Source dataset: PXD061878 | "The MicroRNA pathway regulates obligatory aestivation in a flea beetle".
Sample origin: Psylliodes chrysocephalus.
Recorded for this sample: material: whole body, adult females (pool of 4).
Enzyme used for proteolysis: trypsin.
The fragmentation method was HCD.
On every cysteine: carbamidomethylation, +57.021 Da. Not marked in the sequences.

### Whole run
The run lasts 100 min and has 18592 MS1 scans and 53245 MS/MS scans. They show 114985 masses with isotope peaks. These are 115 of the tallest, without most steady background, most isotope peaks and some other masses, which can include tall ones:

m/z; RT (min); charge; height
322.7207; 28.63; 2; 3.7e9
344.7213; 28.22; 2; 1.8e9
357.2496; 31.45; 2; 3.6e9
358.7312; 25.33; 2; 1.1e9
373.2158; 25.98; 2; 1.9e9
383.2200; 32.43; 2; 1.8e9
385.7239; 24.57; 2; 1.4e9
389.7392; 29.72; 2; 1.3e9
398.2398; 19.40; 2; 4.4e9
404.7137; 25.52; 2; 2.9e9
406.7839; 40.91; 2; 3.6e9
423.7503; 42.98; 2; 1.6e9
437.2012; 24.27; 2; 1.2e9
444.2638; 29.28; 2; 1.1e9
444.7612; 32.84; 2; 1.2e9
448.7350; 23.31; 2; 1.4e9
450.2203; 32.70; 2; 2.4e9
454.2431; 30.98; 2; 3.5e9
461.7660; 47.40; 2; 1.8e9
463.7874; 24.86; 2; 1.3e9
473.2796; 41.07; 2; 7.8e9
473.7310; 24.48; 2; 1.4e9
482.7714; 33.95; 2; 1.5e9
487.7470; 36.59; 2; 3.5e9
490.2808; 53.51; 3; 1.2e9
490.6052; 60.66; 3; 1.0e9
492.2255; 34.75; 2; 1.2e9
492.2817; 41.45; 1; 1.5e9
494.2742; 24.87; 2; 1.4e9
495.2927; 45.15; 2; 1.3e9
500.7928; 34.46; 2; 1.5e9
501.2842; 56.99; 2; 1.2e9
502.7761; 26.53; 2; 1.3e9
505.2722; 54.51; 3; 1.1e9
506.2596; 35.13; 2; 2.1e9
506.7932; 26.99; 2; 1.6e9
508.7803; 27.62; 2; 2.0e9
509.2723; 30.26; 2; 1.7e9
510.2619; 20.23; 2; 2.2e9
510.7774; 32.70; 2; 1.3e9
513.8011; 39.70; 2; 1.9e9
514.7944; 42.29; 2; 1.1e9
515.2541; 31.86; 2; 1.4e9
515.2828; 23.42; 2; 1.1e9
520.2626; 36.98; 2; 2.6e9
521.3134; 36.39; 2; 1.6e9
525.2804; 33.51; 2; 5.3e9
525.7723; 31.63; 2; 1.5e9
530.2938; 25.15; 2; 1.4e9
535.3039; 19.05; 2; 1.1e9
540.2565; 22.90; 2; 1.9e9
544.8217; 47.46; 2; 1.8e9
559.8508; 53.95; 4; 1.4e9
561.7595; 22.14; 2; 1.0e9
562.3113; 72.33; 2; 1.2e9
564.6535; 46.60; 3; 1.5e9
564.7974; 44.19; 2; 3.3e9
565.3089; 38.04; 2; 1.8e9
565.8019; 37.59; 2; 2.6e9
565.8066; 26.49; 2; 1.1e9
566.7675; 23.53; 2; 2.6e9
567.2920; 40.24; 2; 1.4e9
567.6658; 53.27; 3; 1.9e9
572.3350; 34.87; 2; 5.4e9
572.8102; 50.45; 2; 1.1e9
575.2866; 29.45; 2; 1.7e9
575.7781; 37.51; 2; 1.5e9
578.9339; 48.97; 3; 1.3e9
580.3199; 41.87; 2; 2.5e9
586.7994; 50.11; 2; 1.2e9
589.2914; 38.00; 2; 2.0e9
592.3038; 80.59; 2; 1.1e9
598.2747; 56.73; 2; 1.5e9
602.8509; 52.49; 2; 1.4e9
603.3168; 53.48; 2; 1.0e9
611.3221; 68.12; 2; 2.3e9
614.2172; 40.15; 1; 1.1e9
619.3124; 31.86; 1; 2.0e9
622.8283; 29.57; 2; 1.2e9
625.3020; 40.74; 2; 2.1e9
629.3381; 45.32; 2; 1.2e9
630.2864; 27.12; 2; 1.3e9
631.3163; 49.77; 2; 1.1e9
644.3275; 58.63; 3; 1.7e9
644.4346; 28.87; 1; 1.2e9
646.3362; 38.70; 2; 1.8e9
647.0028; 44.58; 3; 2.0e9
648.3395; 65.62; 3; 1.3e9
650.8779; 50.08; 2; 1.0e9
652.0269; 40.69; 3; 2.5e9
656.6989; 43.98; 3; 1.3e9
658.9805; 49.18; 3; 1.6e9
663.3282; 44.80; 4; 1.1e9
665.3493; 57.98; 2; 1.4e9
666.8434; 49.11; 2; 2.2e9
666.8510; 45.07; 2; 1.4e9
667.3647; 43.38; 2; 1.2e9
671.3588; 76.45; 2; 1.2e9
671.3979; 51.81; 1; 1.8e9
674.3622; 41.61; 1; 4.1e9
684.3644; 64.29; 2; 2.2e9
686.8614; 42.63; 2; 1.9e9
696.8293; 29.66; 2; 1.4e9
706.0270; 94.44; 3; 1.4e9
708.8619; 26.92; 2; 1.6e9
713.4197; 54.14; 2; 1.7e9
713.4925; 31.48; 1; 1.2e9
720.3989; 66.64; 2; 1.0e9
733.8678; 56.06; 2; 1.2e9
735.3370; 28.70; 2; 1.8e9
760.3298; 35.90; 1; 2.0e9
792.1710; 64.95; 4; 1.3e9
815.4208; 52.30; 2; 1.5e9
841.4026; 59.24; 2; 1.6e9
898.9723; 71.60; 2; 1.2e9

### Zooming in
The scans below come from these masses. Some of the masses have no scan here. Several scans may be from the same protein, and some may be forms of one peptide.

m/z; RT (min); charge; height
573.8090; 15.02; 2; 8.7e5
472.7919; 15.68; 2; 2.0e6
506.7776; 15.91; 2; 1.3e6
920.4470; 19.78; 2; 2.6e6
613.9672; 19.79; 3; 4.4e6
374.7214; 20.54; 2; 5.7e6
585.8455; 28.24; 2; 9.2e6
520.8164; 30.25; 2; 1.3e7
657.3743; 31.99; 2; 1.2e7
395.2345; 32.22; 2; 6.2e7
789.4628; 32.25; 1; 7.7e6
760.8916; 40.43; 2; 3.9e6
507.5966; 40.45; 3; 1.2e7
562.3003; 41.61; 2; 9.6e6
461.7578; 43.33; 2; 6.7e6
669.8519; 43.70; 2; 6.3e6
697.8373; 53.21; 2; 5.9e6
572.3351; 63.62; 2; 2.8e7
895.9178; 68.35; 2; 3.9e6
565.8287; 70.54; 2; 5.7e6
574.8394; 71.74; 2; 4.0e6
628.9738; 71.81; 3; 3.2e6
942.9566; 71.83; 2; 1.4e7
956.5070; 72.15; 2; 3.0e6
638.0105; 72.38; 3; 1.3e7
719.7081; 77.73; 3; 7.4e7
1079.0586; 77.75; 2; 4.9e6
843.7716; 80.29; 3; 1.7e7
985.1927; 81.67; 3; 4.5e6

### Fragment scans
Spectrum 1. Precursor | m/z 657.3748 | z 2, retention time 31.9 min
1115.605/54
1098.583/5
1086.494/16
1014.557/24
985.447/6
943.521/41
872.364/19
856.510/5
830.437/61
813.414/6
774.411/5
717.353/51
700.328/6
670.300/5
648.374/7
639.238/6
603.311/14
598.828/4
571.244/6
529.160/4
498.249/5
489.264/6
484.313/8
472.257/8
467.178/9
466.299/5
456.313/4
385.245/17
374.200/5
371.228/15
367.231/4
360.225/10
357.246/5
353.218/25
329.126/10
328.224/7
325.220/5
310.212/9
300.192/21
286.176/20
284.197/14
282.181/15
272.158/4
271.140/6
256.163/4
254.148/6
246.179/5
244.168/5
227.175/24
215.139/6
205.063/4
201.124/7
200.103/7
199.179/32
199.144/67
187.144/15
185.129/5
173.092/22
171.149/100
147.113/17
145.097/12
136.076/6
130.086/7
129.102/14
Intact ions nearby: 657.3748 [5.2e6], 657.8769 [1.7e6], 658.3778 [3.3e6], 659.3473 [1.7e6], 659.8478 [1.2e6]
Suggested sequence: VVTALLNNENVK
Probability correct: 99%
Assigned peaks:
171.149	a2
199.144	b2
830.437	y7
1115.605	y10
717.353	y6
943.521	y8
199.179	LL-CO internal
353.218	b4-H2O
227.175	LL internal
1014.557	y9
173.092	TA internal
300.192	b3
286.176	TAL internal
147.113	y1
385.245	VTAL internal
371.228	b4
282.181	b3-H2O
129.102	y1-H2O
603.311	y5
145.097	TA-CO internal
360.225	y3
484.313	b5
130.086	y1-NH3
201.124	VT internal
648.374	p-H2O^2
700.328	y6-NH3
813.414	y7-NH3
254.148	VTA-H2O internal
489.264	y4
466.299	b5-H2O
185.129	AL internal
1098.583	y10-NH3
246.179	y2
272.158	VTA internal

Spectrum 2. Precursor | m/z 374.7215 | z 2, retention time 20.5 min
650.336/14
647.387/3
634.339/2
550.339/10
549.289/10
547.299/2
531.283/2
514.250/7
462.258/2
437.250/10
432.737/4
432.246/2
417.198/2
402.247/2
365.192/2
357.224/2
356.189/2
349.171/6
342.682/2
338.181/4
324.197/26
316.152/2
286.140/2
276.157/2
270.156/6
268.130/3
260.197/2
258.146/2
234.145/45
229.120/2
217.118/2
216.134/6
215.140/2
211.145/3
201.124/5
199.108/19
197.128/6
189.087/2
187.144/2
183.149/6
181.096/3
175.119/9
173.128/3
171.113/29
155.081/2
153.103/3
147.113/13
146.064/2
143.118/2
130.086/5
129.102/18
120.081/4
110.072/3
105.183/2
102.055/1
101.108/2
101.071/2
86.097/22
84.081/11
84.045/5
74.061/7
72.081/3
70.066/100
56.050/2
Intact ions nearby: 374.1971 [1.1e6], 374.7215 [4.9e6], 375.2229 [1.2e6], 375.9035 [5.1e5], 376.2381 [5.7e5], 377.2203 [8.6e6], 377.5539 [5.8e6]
Suggested sequence: unknown

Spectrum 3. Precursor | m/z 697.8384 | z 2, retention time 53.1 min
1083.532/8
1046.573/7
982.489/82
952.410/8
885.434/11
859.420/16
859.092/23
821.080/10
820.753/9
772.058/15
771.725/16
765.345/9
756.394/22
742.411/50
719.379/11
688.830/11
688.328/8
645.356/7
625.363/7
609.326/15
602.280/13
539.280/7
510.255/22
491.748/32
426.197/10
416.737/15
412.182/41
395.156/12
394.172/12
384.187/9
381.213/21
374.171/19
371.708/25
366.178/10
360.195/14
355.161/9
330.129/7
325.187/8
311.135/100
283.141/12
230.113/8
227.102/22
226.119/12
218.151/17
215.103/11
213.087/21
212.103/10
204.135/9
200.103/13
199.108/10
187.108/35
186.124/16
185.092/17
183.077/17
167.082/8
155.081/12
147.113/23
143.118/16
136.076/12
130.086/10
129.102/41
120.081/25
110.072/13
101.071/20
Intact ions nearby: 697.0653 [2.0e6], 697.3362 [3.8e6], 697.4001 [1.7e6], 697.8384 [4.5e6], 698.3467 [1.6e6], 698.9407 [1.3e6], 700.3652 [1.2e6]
Suggested sequence: unknown

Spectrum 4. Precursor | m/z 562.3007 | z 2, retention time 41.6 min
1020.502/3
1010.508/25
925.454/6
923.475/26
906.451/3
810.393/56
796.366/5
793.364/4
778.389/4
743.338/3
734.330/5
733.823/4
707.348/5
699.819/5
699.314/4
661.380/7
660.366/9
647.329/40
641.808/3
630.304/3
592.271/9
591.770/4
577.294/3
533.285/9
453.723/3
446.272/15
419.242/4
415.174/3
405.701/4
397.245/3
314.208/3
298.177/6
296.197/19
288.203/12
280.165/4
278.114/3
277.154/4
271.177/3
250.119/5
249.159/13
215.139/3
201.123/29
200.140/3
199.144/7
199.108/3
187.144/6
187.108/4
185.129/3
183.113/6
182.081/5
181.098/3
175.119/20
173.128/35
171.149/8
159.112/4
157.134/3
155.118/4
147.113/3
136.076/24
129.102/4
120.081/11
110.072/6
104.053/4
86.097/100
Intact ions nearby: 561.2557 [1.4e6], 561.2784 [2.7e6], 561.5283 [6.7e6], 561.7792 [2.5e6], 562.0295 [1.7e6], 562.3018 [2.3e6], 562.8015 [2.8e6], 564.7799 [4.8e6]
Suggested sequence: LSLYNNMLR
Probability correct: 99%
Assigned peaks:
86.097	immonium L/I
810.393	y6
647.329	y5
173.128	a2
201.123	b2
923.475	y7
1010.508	y8
136.076	immonium Y
175.119	y1
296.197	b3-H2O
249.159	LY-CO internal
288.203	y2
533.285	y4
183.113	b2-H2O
250.119	YN-CO internal
419.242	y3
277.154	LY internal
104.053	immonium M
793.364	y6-NH3
405.701	y6^2
630.304	y5-NH3
271.177	y2-NH3
278.114	YN internal
906.451	y7-NH3
314.208	b3

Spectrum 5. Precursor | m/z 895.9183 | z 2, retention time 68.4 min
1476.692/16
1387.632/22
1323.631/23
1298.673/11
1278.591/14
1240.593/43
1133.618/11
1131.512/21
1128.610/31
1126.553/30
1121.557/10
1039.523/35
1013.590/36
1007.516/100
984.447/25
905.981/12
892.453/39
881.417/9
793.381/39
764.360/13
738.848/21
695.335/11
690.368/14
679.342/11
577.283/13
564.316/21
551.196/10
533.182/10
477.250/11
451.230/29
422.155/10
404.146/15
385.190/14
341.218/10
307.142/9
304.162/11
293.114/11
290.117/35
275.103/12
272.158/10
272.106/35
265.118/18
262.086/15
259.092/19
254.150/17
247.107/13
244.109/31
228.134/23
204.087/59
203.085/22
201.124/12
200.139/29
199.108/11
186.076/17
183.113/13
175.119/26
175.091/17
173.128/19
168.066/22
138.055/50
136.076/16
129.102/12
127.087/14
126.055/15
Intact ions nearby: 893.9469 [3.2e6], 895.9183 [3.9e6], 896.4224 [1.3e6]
Suggested sequence: no peptide assigned

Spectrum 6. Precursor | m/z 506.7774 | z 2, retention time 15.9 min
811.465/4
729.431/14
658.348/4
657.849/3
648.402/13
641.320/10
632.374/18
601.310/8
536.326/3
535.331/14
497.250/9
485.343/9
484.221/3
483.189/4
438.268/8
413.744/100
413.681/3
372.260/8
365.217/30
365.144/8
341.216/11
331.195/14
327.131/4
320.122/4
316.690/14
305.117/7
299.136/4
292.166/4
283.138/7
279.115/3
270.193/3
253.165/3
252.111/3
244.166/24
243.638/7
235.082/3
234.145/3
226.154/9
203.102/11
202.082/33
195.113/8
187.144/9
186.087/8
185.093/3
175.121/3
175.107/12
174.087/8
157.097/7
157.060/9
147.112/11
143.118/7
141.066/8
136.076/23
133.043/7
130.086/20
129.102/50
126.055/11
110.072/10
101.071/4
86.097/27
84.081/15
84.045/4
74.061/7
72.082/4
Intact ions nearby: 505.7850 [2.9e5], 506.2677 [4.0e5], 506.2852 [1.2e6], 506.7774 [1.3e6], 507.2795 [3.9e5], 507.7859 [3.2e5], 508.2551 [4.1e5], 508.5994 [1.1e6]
Suggested sequence: SNYYIKPK
Probability correct: 99%
Assigned peaks:
129.102	y1-H2O
202.082	b2
86.097	immonium L/I
244.166	y2
136.076	immonium Y
130.086	y1-NH3
84.081	immonium K-NH3
648.402	y5
147.112	y1
226.154	y2-H2O
485.343	y4
372.260	y3
365.144	b3
174.087	a2
811.465	y6

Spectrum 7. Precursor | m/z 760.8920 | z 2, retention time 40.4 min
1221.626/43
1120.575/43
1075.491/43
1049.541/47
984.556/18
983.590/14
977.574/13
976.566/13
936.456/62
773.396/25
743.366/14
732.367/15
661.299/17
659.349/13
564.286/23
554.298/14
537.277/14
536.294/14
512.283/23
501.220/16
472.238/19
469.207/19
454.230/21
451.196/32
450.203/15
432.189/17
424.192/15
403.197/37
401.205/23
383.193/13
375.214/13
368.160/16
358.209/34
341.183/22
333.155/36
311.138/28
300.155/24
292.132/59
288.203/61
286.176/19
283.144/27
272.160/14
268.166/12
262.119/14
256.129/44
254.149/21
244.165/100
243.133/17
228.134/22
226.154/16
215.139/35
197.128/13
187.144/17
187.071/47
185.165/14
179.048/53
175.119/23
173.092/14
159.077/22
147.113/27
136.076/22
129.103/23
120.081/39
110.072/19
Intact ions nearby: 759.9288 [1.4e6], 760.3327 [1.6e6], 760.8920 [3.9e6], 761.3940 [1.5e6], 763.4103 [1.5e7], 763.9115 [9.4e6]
Suggested sequence: GEITALYNFHVEK
Probability correct: 99%
Assigned peaks:
936.456	y7
1049.541	y8
187.071	b2
1221.626	y10
1120.575	y9
120.081	immonium F
147.113	y1
773.396	y6
300.155	b3
129.103	y1-H2O
512.283	y4
401.205	b4
136.076	immonium Y
159.077	a2
454.230	b5-H2O
472.238	b5
286.176	ITA internal
110.072	immonium H
272.160	a3
383.193	b4-H2O
659.349	y5
268.166	ITA-H2O internal

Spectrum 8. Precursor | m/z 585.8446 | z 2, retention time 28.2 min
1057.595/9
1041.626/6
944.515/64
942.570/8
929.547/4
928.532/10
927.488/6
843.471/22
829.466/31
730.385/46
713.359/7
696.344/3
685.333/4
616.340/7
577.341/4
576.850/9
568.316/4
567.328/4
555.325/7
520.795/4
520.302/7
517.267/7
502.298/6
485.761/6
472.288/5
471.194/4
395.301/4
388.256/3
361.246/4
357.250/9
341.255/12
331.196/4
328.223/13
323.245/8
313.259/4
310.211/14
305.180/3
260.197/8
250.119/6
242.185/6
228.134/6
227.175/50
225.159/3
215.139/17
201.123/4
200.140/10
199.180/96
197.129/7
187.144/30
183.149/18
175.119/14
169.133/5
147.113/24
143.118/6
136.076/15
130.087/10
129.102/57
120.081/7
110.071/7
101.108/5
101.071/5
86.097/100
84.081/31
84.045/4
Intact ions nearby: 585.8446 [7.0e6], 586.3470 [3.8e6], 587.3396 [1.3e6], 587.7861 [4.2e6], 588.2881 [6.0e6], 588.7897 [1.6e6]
Suggested sequence: ILTINNNQIK
Probability correct: 99%
Assigned peaks:
86.097	immonium L/I
199.180	a2
944.515	y8
129.102	y1-H2O
227.175	b2
730.385	y6
84.081	immonium K-NH3
187.144	LT-CO internal
147.113	y1
843.471	y7
215.139	LT internal
310.211	b3-H2O
328.223	b3
200.140	IN-CO internal
130.087	y1-NH3
1057.595	y9
260.197	y2
616.340	y5
197.129	LT-H2O internal
520.302	y9-H2O^2
713.359	y6-NH3
927.488	y8-NH3
228.134	IN internal
242.185	y2-H2O
502.298	y4
101.071	immonium Q
101.108	immonium K
471.194	NNNQ internal
84.045	immonium Q-NH3
520.795	y9-NH3^2
388.256	y3

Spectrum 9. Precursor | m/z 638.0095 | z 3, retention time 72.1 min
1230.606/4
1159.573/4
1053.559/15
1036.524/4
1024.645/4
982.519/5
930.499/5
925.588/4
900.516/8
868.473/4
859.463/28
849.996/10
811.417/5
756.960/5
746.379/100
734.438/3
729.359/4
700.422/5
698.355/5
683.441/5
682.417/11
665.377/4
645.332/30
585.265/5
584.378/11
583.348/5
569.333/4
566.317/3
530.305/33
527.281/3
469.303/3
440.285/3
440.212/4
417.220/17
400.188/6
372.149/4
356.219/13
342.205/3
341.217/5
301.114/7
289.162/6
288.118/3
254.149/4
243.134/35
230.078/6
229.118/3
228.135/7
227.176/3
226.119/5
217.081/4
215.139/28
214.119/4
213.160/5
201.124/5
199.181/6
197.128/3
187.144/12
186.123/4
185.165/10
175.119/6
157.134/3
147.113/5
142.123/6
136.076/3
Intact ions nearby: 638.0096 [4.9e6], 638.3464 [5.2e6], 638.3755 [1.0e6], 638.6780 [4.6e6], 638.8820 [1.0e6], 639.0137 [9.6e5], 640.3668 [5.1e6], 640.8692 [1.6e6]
Suggested sequence: LEILNVADNAITDIQNR
Probability correct: 99%
Assigned peaks:
746.379	y6
243.134	b2
530.305	y4
645.332	y5
215.139	a2
859.463	y7
417.220	y3
1053.559	b10
356.219	b3
682.417	b6
228.135	LN internal
301.114	ADN internal
199.181	IL-CO internal
289.162	y2
175.119	y1
230.078	DN internal
583.348	b5
930.499	y8
982.519	b9
201.124	DI-CO internal
341.217	ILN internal
1159.573	y10
217.081	TD internal
186.123	NV-CO internal
372.149	ADNA internal
729.359	y6-NH3
1036.524	b10-NH3
214.119	NV internal
868.473	b8
1230.606	y11
566.317	b5-NH3
440.285	ILNV internal
229.118	DI internal
227.176	IL internal
469.303	b4

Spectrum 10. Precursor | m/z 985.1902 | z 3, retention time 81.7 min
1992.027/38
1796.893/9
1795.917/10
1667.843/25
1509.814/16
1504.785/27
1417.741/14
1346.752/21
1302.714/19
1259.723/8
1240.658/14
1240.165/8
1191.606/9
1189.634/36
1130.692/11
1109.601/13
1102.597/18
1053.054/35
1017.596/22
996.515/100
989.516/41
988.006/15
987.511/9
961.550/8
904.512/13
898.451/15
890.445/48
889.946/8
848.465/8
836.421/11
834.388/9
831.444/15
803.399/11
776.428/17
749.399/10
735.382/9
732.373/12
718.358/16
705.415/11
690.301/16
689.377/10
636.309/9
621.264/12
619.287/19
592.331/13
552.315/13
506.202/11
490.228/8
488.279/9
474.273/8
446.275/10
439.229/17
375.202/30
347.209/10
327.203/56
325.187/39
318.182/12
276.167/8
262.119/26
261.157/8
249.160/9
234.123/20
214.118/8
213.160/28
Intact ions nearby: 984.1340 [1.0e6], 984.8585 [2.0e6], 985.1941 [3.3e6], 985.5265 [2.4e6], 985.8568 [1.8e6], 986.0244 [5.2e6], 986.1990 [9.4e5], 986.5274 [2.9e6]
Suggested sequence: IVNFGGFLLPVQYSDLSIVNSHLYTR via the M+1 peak
Probability correct: 99%
Assigned peaks:
996.515	y17^2
327.203	b3
890.445	y7
989.516	y8
325.187	PVQ internal
1992.027	y17
1189.634	y10
1053.054	y18^2
375.202	GGFL internal
213.160	b2
1504.785	y13
262.119	NF internal
1667.843	y14
234.123	NF-CO internal
1302.714	y11
1102.597	y9
439.229	y3
718.358	b7-NH3
988.006	y17-NH3^2
831.444	b8-NH3
898.451	y15^2
1417.741	y12
1240.658	y22^2 isotope
552.315	y4
1109.601	y19^2
318.182	GFL internal
446.275	a4
1795.917	y15
689.377	y5
735.382	b7
987.511	y17-H2O^2
214.118	VN internal
889.946	y15-NH3^2
276.167	y2
474.273	b4
848.465	b8
1240.165	y22^2
961.550	b9

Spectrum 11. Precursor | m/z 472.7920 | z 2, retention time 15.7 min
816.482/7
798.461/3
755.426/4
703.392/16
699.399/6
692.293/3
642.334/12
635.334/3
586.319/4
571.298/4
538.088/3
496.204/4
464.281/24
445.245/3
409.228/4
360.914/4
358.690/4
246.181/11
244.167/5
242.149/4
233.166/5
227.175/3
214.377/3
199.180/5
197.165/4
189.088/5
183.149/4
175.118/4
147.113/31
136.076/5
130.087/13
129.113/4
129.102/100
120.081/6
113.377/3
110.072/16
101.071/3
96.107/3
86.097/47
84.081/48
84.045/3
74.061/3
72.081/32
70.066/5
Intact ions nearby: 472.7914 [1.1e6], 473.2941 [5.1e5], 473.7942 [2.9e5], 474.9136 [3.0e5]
Suggested sequence: KIQSEIVK
Probability correct: 85%
Assigned peaks:
129.102	y1-H2O
84.081	immonium K-NH3
86.097	immonium L/I
72.081	immonium V
147.113	y1
464.281	p-NH3^2
703.392	y6
130.087	y1-NH3
246.181	y2
816.482	y7
699.399	b6
242.149	IQ internal
586.319	b5
84.045	immonium E-H2O
101.071	immonium Q

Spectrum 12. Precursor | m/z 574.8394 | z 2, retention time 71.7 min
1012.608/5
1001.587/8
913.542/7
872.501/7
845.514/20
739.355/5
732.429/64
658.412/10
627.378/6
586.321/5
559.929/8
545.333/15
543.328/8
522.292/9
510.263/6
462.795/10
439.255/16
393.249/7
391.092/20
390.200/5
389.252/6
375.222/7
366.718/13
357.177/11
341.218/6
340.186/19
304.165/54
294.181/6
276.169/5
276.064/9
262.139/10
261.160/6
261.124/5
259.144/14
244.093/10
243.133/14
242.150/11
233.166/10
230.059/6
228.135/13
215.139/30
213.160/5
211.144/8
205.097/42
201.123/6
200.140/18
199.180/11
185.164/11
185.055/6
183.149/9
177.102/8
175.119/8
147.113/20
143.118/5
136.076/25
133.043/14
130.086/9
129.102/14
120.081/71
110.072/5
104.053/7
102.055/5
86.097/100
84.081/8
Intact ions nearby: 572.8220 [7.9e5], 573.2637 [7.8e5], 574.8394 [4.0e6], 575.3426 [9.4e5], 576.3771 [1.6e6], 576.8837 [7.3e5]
Suggested sequence: FGVLPIEVFK
Probability correct: 99%
Assigned peaks:
86.097	immonium L/I
120.081	immonium F
732.429	y6
304.165	b3
205.097	b2
215.139	IE-CO internal
147.113	y1
845.514	y7
340.186	PIE internal
439.255	PIEV internal
129.102	y1-H2O
243.133	IE internal
366.718	y6^2
185.164	VL-CO internal
130.086	y1-NH3
183.149	LP-CO internal
522.292	y4
84.081	immonium K-NH3
211.144	LP internal
177.102	a2
393.249	y3
294.181	y2
276.169	a3
102.055	immonium E
213.160	VL internal
586.321	PIEVF internal

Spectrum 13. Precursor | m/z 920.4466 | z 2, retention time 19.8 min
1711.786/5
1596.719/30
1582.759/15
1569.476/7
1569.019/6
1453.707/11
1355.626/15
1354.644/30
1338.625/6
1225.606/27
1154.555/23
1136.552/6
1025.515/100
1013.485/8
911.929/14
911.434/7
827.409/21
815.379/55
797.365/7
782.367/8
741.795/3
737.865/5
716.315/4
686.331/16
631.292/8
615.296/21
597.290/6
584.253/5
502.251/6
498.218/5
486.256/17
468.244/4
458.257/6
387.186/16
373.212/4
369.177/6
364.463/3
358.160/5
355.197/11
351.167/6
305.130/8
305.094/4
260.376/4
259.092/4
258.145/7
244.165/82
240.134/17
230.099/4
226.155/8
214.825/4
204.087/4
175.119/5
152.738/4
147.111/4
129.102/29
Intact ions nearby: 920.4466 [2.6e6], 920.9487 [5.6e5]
Suggested sequence: KEEVEAEPTPVEEEPK
Probability correct: 99%
Assigned peaks:
1025.515	y9
244.165	y2
815.379	b7
1596.719	b14
1354.644	y12
129.102	y1-H2O
1225.606	y11
1154.555	y10
615.296	b5
827.409	y7
240.134	b2-H2O
486.256	b4
387.186	b3
686.331	b6
1582.759	y14
911.929	p-NH3^2
355.197	y3-H2O
1453.707	y13
226.155	y2-H2O
1013.485	b9
631.292	y5
911.434	p-H2O^2
797.365	b7-H2O
258.145	b2
1338.625	b12
502.251	y4
369.177	b3-H2O
1136.552	y10-H2O
458.257	a4
597.290	b5-H2O
584.253	PVEEE internal
358.160	EEV internal
1711.786	y15
259.092	EE internal
373.212	y3
468.244	b4-H2O
147.111	y1

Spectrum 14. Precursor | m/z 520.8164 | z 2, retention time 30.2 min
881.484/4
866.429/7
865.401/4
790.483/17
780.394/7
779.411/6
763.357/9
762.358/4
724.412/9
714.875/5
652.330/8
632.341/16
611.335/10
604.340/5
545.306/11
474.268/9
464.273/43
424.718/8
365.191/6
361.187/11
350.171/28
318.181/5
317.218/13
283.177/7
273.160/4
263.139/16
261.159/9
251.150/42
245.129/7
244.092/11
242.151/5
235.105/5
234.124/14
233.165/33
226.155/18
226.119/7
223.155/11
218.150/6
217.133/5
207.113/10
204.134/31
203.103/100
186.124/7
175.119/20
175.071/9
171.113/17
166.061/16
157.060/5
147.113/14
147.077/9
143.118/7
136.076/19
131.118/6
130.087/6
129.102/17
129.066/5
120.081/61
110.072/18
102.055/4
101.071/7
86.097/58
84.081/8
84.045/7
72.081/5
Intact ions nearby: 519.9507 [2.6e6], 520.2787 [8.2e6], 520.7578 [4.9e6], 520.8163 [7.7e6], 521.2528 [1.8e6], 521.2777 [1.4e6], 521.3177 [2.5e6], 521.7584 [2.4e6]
Suggested sequence: LHNVFIIGK
Probability correct: 99%
Assigned peaks:
120.081	immonium F
86.097	immonium L/I
464.273	y8^2
251.150	b2
204.134	y2
110.072	immonium H
790.483	y7
129.102	y1-H2O
147.113	y1
317.218	y3
361.187	NVF internal
223.155	a2
611.335	b5
724.412	b6
474.268	NVFI internal
84.081	immonium K-NH3
186.124	y2-H2O
365.191	b3
130.087	y1-NH3
72.081	immonium V

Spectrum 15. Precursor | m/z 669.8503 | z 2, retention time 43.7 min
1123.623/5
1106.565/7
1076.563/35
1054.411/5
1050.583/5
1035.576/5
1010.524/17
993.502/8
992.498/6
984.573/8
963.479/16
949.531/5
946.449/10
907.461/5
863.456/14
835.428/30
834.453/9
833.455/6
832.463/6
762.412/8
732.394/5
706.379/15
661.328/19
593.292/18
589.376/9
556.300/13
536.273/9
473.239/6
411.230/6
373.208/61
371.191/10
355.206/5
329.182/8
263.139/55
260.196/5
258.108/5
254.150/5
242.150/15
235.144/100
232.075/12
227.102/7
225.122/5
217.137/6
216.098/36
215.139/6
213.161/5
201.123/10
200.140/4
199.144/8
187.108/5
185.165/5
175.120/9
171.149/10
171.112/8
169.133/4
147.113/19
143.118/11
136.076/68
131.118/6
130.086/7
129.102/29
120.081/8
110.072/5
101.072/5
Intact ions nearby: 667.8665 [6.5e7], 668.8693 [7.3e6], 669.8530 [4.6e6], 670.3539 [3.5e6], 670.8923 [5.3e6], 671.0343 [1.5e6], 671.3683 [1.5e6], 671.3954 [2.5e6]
Suggested sequence: YVLQELGYPEK
Probability correct: 99%
Assigned peaks:
235.144	a2
136.076	immonium Y
373.208	y3
263.139	b2
1076.563	y9
835.428	y7
129.102	y1-H2O
147.113	y1
593.292	y5
963.479	y8
242.150	LQ internal
706.379	y6
143.118	LG-CO internal
371.191	LQE internal
946.449	y8-NH3
536.273	y4
171.112	LG internal
130.086	y1-NH3
227.102	PE internal
473.239	y8-H2O^2
258.108	QE internal
185.165	VL-CO internal
213.161	VL internal
101.072	immonium Q

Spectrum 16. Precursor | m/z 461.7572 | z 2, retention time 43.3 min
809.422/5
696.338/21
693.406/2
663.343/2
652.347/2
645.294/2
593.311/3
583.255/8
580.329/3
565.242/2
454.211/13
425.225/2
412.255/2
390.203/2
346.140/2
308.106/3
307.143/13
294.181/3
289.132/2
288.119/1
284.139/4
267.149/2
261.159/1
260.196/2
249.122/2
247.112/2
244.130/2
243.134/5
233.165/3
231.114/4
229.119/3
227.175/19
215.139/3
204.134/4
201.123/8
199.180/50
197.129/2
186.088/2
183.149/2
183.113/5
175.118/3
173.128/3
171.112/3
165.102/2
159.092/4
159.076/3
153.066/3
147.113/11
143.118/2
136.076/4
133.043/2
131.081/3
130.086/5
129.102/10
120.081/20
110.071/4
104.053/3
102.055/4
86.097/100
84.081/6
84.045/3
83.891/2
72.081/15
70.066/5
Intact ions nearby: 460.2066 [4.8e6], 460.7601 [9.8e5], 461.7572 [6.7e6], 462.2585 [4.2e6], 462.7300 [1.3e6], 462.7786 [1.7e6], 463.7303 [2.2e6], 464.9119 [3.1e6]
Suggested sequence: LLLEFCK
Probability correct: 99%
Assigned peaks:
86.097	immonium L/I
199.180	a2
696.338	y5
120.081	immonium F
227.175	b2
307.143	y2
454.211	y3
147.113	y1
129.102	y1-H2O
583.255	y4
84.081	immonium K-NH3
243.134	LE internal
130.086	y1-NH3
809.422	y6
102.055	immonium E
308.106	FC internal
84.045	immonium E-H2O
215.139	LE-CO internal
565.242	y4-H2O
133.043	immonium C(cam)
390.203	LEF internal
289.132	y2-H2O

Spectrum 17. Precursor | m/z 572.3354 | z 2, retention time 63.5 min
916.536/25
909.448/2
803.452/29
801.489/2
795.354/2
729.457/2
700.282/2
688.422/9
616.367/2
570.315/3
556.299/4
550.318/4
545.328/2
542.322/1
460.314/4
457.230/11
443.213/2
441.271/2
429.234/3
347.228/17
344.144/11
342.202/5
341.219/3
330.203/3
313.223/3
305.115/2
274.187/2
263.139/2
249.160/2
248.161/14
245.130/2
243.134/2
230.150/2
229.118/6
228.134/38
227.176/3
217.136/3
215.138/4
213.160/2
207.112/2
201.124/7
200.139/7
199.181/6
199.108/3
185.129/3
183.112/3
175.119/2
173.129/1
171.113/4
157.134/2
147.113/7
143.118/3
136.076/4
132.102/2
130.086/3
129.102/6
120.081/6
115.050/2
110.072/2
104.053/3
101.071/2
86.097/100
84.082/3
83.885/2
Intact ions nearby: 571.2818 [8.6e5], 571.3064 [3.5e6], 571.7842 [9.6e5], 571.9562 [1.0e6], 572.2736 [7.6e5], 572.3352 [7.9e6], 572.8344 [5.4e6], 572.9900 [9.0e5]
Suggested sequence: GGILDDLIVTK
Probability correct: 99%
Assigned peaks:
86.097	immonium L/I
228.134	b3
803.452	y7
916.536	y8
347.228	y3
248.161	y2
457.230	ILDD internal
344.144	LDD internal
688.422	y6
147.113	y1
200.139	a3
201.124	VT internal
129.102	y1-H2O
199.181	IL-CO internal
229.118	LD internal
342.202	ILD internal
460.314	y4
171.113	GI internal
143.118	GI-CO internal
341.219	b4
84.082	immonium K-NH3
130.086	y1-NH3
227.176	IL internal
313.223	a4
183.112	VT-H2O internal
330.203	y3-NH3
230.150	y2-H2O
213.160	IV internal
115.050	b2
441.271	DLIV internal
173.129	VT-CO internal

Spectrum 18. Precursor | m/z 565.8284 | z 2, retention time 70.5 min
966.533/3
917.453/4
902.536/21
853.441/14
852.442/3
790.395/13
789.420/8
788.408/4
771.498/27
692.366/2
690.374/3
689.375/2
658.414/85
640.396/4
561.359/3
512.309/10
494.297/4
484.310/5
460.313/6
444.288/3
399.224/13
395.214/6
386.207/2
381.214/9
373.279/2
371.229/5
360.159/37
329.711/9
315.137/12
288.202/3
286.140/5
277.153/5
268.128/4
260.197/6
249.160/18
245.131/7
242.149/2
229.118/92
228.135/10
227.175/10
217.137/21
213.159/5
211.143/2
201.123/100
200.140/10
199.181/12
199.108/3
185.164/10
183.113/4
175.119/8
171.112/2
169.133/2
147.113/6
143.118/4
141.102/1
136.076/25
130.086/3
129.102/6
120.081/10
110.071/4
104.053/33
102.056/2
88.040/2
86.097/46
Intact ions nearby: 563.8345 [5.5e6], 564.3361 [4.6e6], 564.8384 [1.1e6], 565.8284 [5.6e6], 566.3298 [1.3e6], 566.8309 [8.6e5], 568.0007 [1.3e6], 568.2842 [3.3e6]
Suggested sequence: DLMLPTSILK
Probability correct: 99%
Assigned peaks:
201.123	a2
229.118	b2
658.414	y6
86.097	immonium L/I
360.159	b3
104.053	immonium M
771.498	y7
902.536	y8
217.137	LM-CO internal
853.441	b8-H2O
399.224	LPTS internal
199.181	IL-CO internal
512.309	PTSIL internal
227.175	IL internal
329.711	y6^2
245.131	LM internal
147.113	y1
129.102	y1-H2O
260.197	y2
460.313	y4
286.140	PTS internal
268.128	PTS-H2O internal
199.108	PT internal
130.086	y1-NH3
561.359	y5
966.533	b9-H2O
373.279	y3
88.040	a1
211.143	LP internal
171.112	PT-CO internal

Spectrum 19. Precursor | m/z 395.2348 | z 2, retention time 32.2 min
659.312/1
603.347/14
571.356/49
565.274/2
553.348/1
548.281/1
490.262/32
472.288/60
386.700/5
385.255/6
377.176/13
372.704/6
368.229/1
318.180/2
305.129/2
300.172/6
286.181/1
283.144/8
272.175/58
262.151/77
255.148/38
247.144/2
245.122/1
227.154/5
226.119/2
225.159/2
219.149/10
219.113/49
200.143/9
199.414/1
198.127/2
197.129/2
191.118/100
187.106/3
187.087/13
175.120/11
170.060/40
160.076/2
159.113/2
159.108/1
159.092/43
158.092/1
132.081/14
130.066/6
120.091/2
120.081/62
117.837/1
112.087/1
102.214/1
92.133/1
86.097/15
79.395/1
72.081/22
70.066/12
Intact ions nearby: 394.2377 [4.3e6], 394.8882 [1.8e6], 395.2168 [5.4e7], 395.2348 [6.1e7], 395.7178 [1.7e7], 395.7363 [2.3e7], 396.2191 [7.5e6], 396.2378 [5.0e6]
Suggested sequence: AFVSLPR
Probability correct: 99%
Assigned peaks:
191.118	a2
120.081	immonium F
472.288	y4
272.175	y2
571.356	y5
219.113	b2
255.148	y2-NH3
72.081	immonium V
86.097	immonium L/I
70.066	immonium P
175.120	y1
219.149	FV-CO internal
385.255	y3
300.172	b3-H2O
187.106	VS internal
159.113	VS-CO internal
247.144	FV internal
318.180	b3
158.092	y1-NH3
368.229	y3-NH3
286.181	y5^2
553.348	y5-H2O
112.087	immonium R-NH3

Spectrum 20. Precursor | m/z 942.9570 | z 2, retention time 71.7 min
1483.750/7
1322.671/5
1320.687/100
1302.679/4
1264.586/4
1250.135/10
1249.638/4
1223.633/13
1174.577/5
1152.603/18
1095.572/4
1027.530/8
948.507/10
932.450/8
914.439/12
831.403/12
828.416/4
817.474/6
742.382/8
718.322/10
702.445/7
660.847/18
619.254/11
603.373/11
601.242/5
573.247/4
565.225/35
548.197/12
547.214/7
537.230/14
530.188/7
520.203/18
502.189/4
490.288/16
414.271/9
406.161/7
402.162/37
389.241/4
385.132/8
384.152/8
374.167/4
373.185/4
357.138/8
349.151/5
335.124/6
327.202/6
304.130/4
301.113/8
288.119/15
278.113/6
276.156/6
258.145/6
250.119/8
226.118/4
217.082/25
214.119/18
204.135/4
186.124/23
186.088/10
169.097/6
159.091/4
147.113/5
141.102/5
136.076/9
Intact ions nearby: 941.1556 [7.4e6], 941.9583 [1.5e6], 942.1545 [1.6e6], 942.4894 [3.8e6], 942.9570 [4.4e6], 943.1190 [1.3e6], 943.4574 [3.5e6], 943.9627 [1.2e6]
Suggested sequence: TDANYPAGFMDVITIEK
Probability correct: 99%
Assigned peaks:
1320.687	y12
402.162	b4
565.225	b5
217.082	b2
660.847	y12^2
1152.603	y10
490.288	y4
288.119	b3
537.230	a5
1223.633	y11
548.197	b5-NH3
619.254	PAGFMD internal
603.373	y5
948.507	y8
186.088	AN internal
136.076	immonium Y
250.119	NY-CO internal
301.113	DAN internal
385.132	b4-NH3
384.152	b4-H2O
742.382	y13^2
547.214	b5-H2O
1483.750	y13
702.445	y6
276.156	y2
278.113	NY internal
258.145	y2-H2O
817.474	y7
169.097	PA internal
147.113	y1
349.151	ANY internal
141.102	PA-CO internal
1095.572	y9
374.167	a4
1302.679	y12-H2O
389.241	y3
373.185	PAGF internal
226.118	PAG internal

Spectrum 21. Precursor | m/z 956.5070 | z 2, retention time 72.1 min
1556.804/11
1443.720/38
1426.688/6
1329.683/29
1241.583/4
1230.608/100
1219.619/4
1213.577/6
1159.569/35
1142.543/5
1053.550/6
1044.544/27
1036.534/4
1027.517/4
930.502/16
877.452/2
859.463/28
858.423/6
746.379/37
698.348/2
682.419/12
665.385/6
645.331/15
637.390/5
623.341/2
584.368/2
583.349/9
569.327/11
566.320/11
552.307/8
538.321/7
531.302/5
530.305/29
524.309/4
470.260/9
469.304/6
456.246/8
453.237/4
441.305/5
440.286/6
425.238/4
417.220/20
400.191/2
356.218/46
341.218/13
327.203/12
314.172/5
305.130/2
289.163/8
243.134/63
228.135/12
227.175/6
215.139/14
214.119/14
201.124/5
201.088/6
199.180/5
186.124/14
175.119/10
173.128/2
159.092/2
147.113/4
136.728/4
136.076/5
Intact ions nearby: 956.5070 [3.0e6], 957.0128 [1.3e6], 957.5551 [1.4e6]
The same neutral mass as scan 9, in a different charge state and at about the same time. Recurring here: scan 9's y3, y4, y5, y6, y7, y8, y10 and y11.
Suggested sequence: LEILNVADNAITDIQNR
Probability correct: 99%
Assigned peaks:
1230.608	y11
243.134	b2
356.218	b3
1443.720	y13
746.379	y6
1159.569	y10
530.305	y4
1329.683	y12
859.463	y7
1044.544	y9
417.220	y3
930.502	y8
645.331	y5
186.124	NV-CO internal
215.139	a2
214.119	NV internal
341.218	ILN internal
228.135	LN internal
327.203	LNV internal
682.419	b6
566.320	b5-NH3
1556.804	y14
175.119	y1
583.349	b5
470.260	EILN internal
289.163	y2
469.304	b4
1426.688	y13-NH3
440.286	ILNV internal
1053.550	b10
1213.577	y11-NH3
227.175	IL internal
665.385	b6-NH3
199.180	IL-CO internal
1142.543	y10-NH3
441.305	a4
1027.517	y9-NH3
1036.534	b10-NH3
400.191	y3-NH3

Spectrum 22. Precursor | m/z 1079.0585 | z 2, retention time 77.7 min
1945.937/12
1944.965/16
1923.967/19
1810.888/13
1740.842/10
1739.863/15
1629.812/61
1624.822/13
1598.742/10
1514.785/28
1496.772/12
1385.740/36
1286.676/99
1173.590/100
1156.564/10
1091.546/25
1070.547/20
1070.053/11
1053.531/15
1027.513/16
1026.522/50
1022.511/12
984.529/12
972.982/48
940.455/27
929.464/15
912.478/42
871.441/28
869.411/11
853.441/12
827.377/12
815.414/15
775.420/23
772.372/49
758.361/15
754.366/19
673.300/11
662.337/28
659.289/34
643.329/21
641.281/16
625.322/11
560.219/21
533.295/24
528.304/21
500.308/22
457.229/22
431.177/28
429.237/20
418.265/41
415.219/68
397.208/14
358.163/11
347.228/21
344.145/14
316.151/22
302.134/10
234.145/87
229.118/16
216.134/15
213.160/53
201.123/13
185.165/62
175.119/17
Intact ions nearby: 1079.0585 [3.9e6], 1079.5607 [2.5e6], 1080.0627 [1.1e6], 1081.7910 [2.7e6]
Suggested sequence: LVSDIDEVIFNHLEDAISK
Probability correct: 99%
Assigned peaks:
1173.590	y10
1286.676	y11
234.145	y2
415.219	b4
185.165	a2
1629.812	y14
213.160	b2
1026.522	y9
772.372	b7
972.982	y17^2
912.478	y8
418.265	y4
1385.740	y12
871.441	b8
1514.785	y13
662.337	y6
431.177	SDID internal
533.295	y5
775.420	y7
316.151	SDI internal
500.308	a5
457.229	IDEV internal
643.329	b6
528.304	b5
347.228	y3
1070.547	p-NH3^2
1923.967	b17
754.366	b7-H2O
229.118	DI internal
1944.965	y17
216.134	y2-H2O
1739.863	b15
815.414	y14^2
929.464	y16^2
344.145	DID internal
397.208	b4-H2O
1810.888	b16
201.123	IS internal
1624.822	b14
1022.511	y18^2
1496.772	y13-H2O
984.529	b9
358.163	IDE internal
625.322	b6-H2O
1070.053	p-H2O^2
302.134	VSD internal
1156.564	y10-NH3

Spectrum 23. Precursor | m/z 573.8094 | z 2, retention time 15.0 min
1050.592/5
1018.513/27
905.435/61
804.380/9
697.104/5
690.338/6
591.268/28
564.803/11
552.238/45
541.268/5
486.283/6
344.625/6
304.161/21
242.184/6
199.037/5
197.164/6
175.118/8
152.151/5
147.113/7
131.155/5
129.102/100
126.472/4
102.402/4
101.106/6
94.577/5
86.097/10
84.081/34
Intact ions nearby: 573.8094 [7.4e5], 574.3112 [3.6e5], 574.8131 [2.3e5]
Suggested sequence: KLTNVSAEER
Probability correct: 99%
Assigned peaks:
905.435	y8
84.081	immonium K-NH3
591.268	y5
1018.513	y9
304.161	y2
564.803	p-H2O^2
86.097	immonium L/I
804.380	y7
175.118	y1
242.184	b2
101.106	a1
690.338	y6

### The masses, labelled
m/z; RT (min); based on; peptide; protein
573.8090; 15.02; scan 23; KLTNVSAEER; 5-formyltetrahydrofolate cyclo-ligase (A0A9P0CZ65)
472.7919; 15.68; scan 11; KIQSEIVK; 5-formyltetrahydrofolate cyclo-ligase (A0A9P0CZ65)
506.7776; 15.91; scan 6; SNYYIKPK; Aminomethyltransferase (A0A9P0CNX5)
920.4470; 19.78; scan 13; KEEVEAEPTPVEEEPK; Hyaluronan/mRNA-binding protein domain-containing protein (A0A9P0CR68)
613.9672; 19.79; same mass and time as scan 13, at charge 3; KEEVEAEPTPVEEEPK; Hyaluronan/mRNA-binding protein domain-containing protein (A0A9P0CR68)
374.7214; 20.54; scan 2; no label; -
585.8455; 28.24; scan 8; ILTINNNQIK; Uncharacterized protein (A0A9P0CKI1)
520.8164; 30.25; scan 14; LHNVFIIGK; 40S ribosomal protein S4 (A0A9P0CVN0)
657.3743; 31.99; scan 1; VVTALLNNENVK; Aminomethyltransferase (A0A9P0CNX5)
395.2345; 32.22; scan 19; AFVSLPR; 40S ribosomal protein S4 (A0A9P0CVN0)
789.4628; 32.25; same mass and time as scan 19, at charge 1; AFVSLPR; 40S ribosomal protein S4 (A0A9P0CVN0)
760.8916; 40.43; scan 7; GEITALYNFHVEK; Aminomethyltransferase (A0A9P0CNX5)
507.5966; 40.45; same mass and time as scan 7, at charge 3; GEITALYNFHVEK; Aminomethyltransferase (A0A9P0CNX5)
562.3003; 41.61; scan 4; LSLYNNMLR; Uncharacterized protein (A0A9P0CKI1)
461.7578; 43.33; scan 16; LLLEFCK; Fatty acid synthase (A0A9P0G9W7)
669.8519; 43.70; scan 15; YVLQELGYPEK; Glutathione synthetase (A0A9P0D8A1)
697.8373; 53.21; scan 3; no label; -
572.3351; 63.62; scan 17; GGILDDLIVTK; Aminomethyltransferase (A0A9P0CNX5)
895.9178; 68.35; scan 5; no label; -
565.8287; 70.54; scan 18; DLMLPTSILK; Fatty acid synthase (A0A9P0G9W7)
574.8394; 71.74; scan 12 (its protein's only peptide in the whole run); FGVLPIEVFK; CBP80/20-dependent translation initiation factor (A0A9P0CFZ5) (rests on one peptide)
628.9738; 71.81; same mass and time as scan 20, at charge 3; TDANYPAGFMDVITIEK; 40S ribosomal protein S4 (A0A9P0CVN0)
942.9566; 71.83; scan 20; TDANYPAGFMDVITIEK; 40S ribosomal protein S4 (A0A9P0CVN0)
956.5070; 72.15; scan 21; LEILNVADNAITDIQNR; Uncharacterized protein (A0A9P0CKI1)
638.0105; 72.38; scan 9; LEILNVADNAITDIQNR; Uncharacterized protein (A0A9P0CKI1)
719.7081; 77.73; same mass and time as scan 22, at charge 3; LVSDIDEVIFNHLEDAISK; Uncharacterized protein (A0A9P0G8M6)
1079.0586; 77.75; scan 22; LVSDIDEVIFNHLEDAISK; Uncharacterized protein (A0A9P0G8M6)
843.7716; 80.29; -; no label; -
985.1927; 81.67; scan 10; IVNFGGFLLPVQYSDLSIVNSHLYTR via the M+1 peak; Aminomethyltransferase (A0A9P0CNX5)

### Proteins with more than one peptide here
- Scans 1, 6, 7, 10 and 17: 5 peptides of Aminomethyltransferase (PSYICH_LOCUS4808, A0A9P0CNX5). These scans cover residues 25-37, 41-66, 117-127, 241-252 and 396-403 of its 403 residues.
- Scans 4, 8, 9 and 21: 3 peptides of Uncharacterized protein (PSYICH_LOCUS6132, A0A9P0CKI1). These scans cover residues 97-105, 167-176 and 189-205 of its 287 residues.
- Scans 11 and 23: 2 peptides of 5-formyltetrahydrofolate cyclo-ligase (PSYICH_LOCUS8239, A0A9P0CZ65). These scans cover residues 27-44 of its 366 residues.
- Scans 14, 19 and 20: 3 peptides of 40S ribosomal protein S4 (PSYICH_LOCUS8895, A0A9P0CVN0). These scans cover residues 78-94, 222-230 and 234-240 of its 261 residues.
- Scans 16 and 18: 2 peptides of Fatty acid synthase (PSYICH_LOCUS3221, A0A9P0G9W7). These scans cover residues 692-698 and 1037-1046 of its 2318 residues.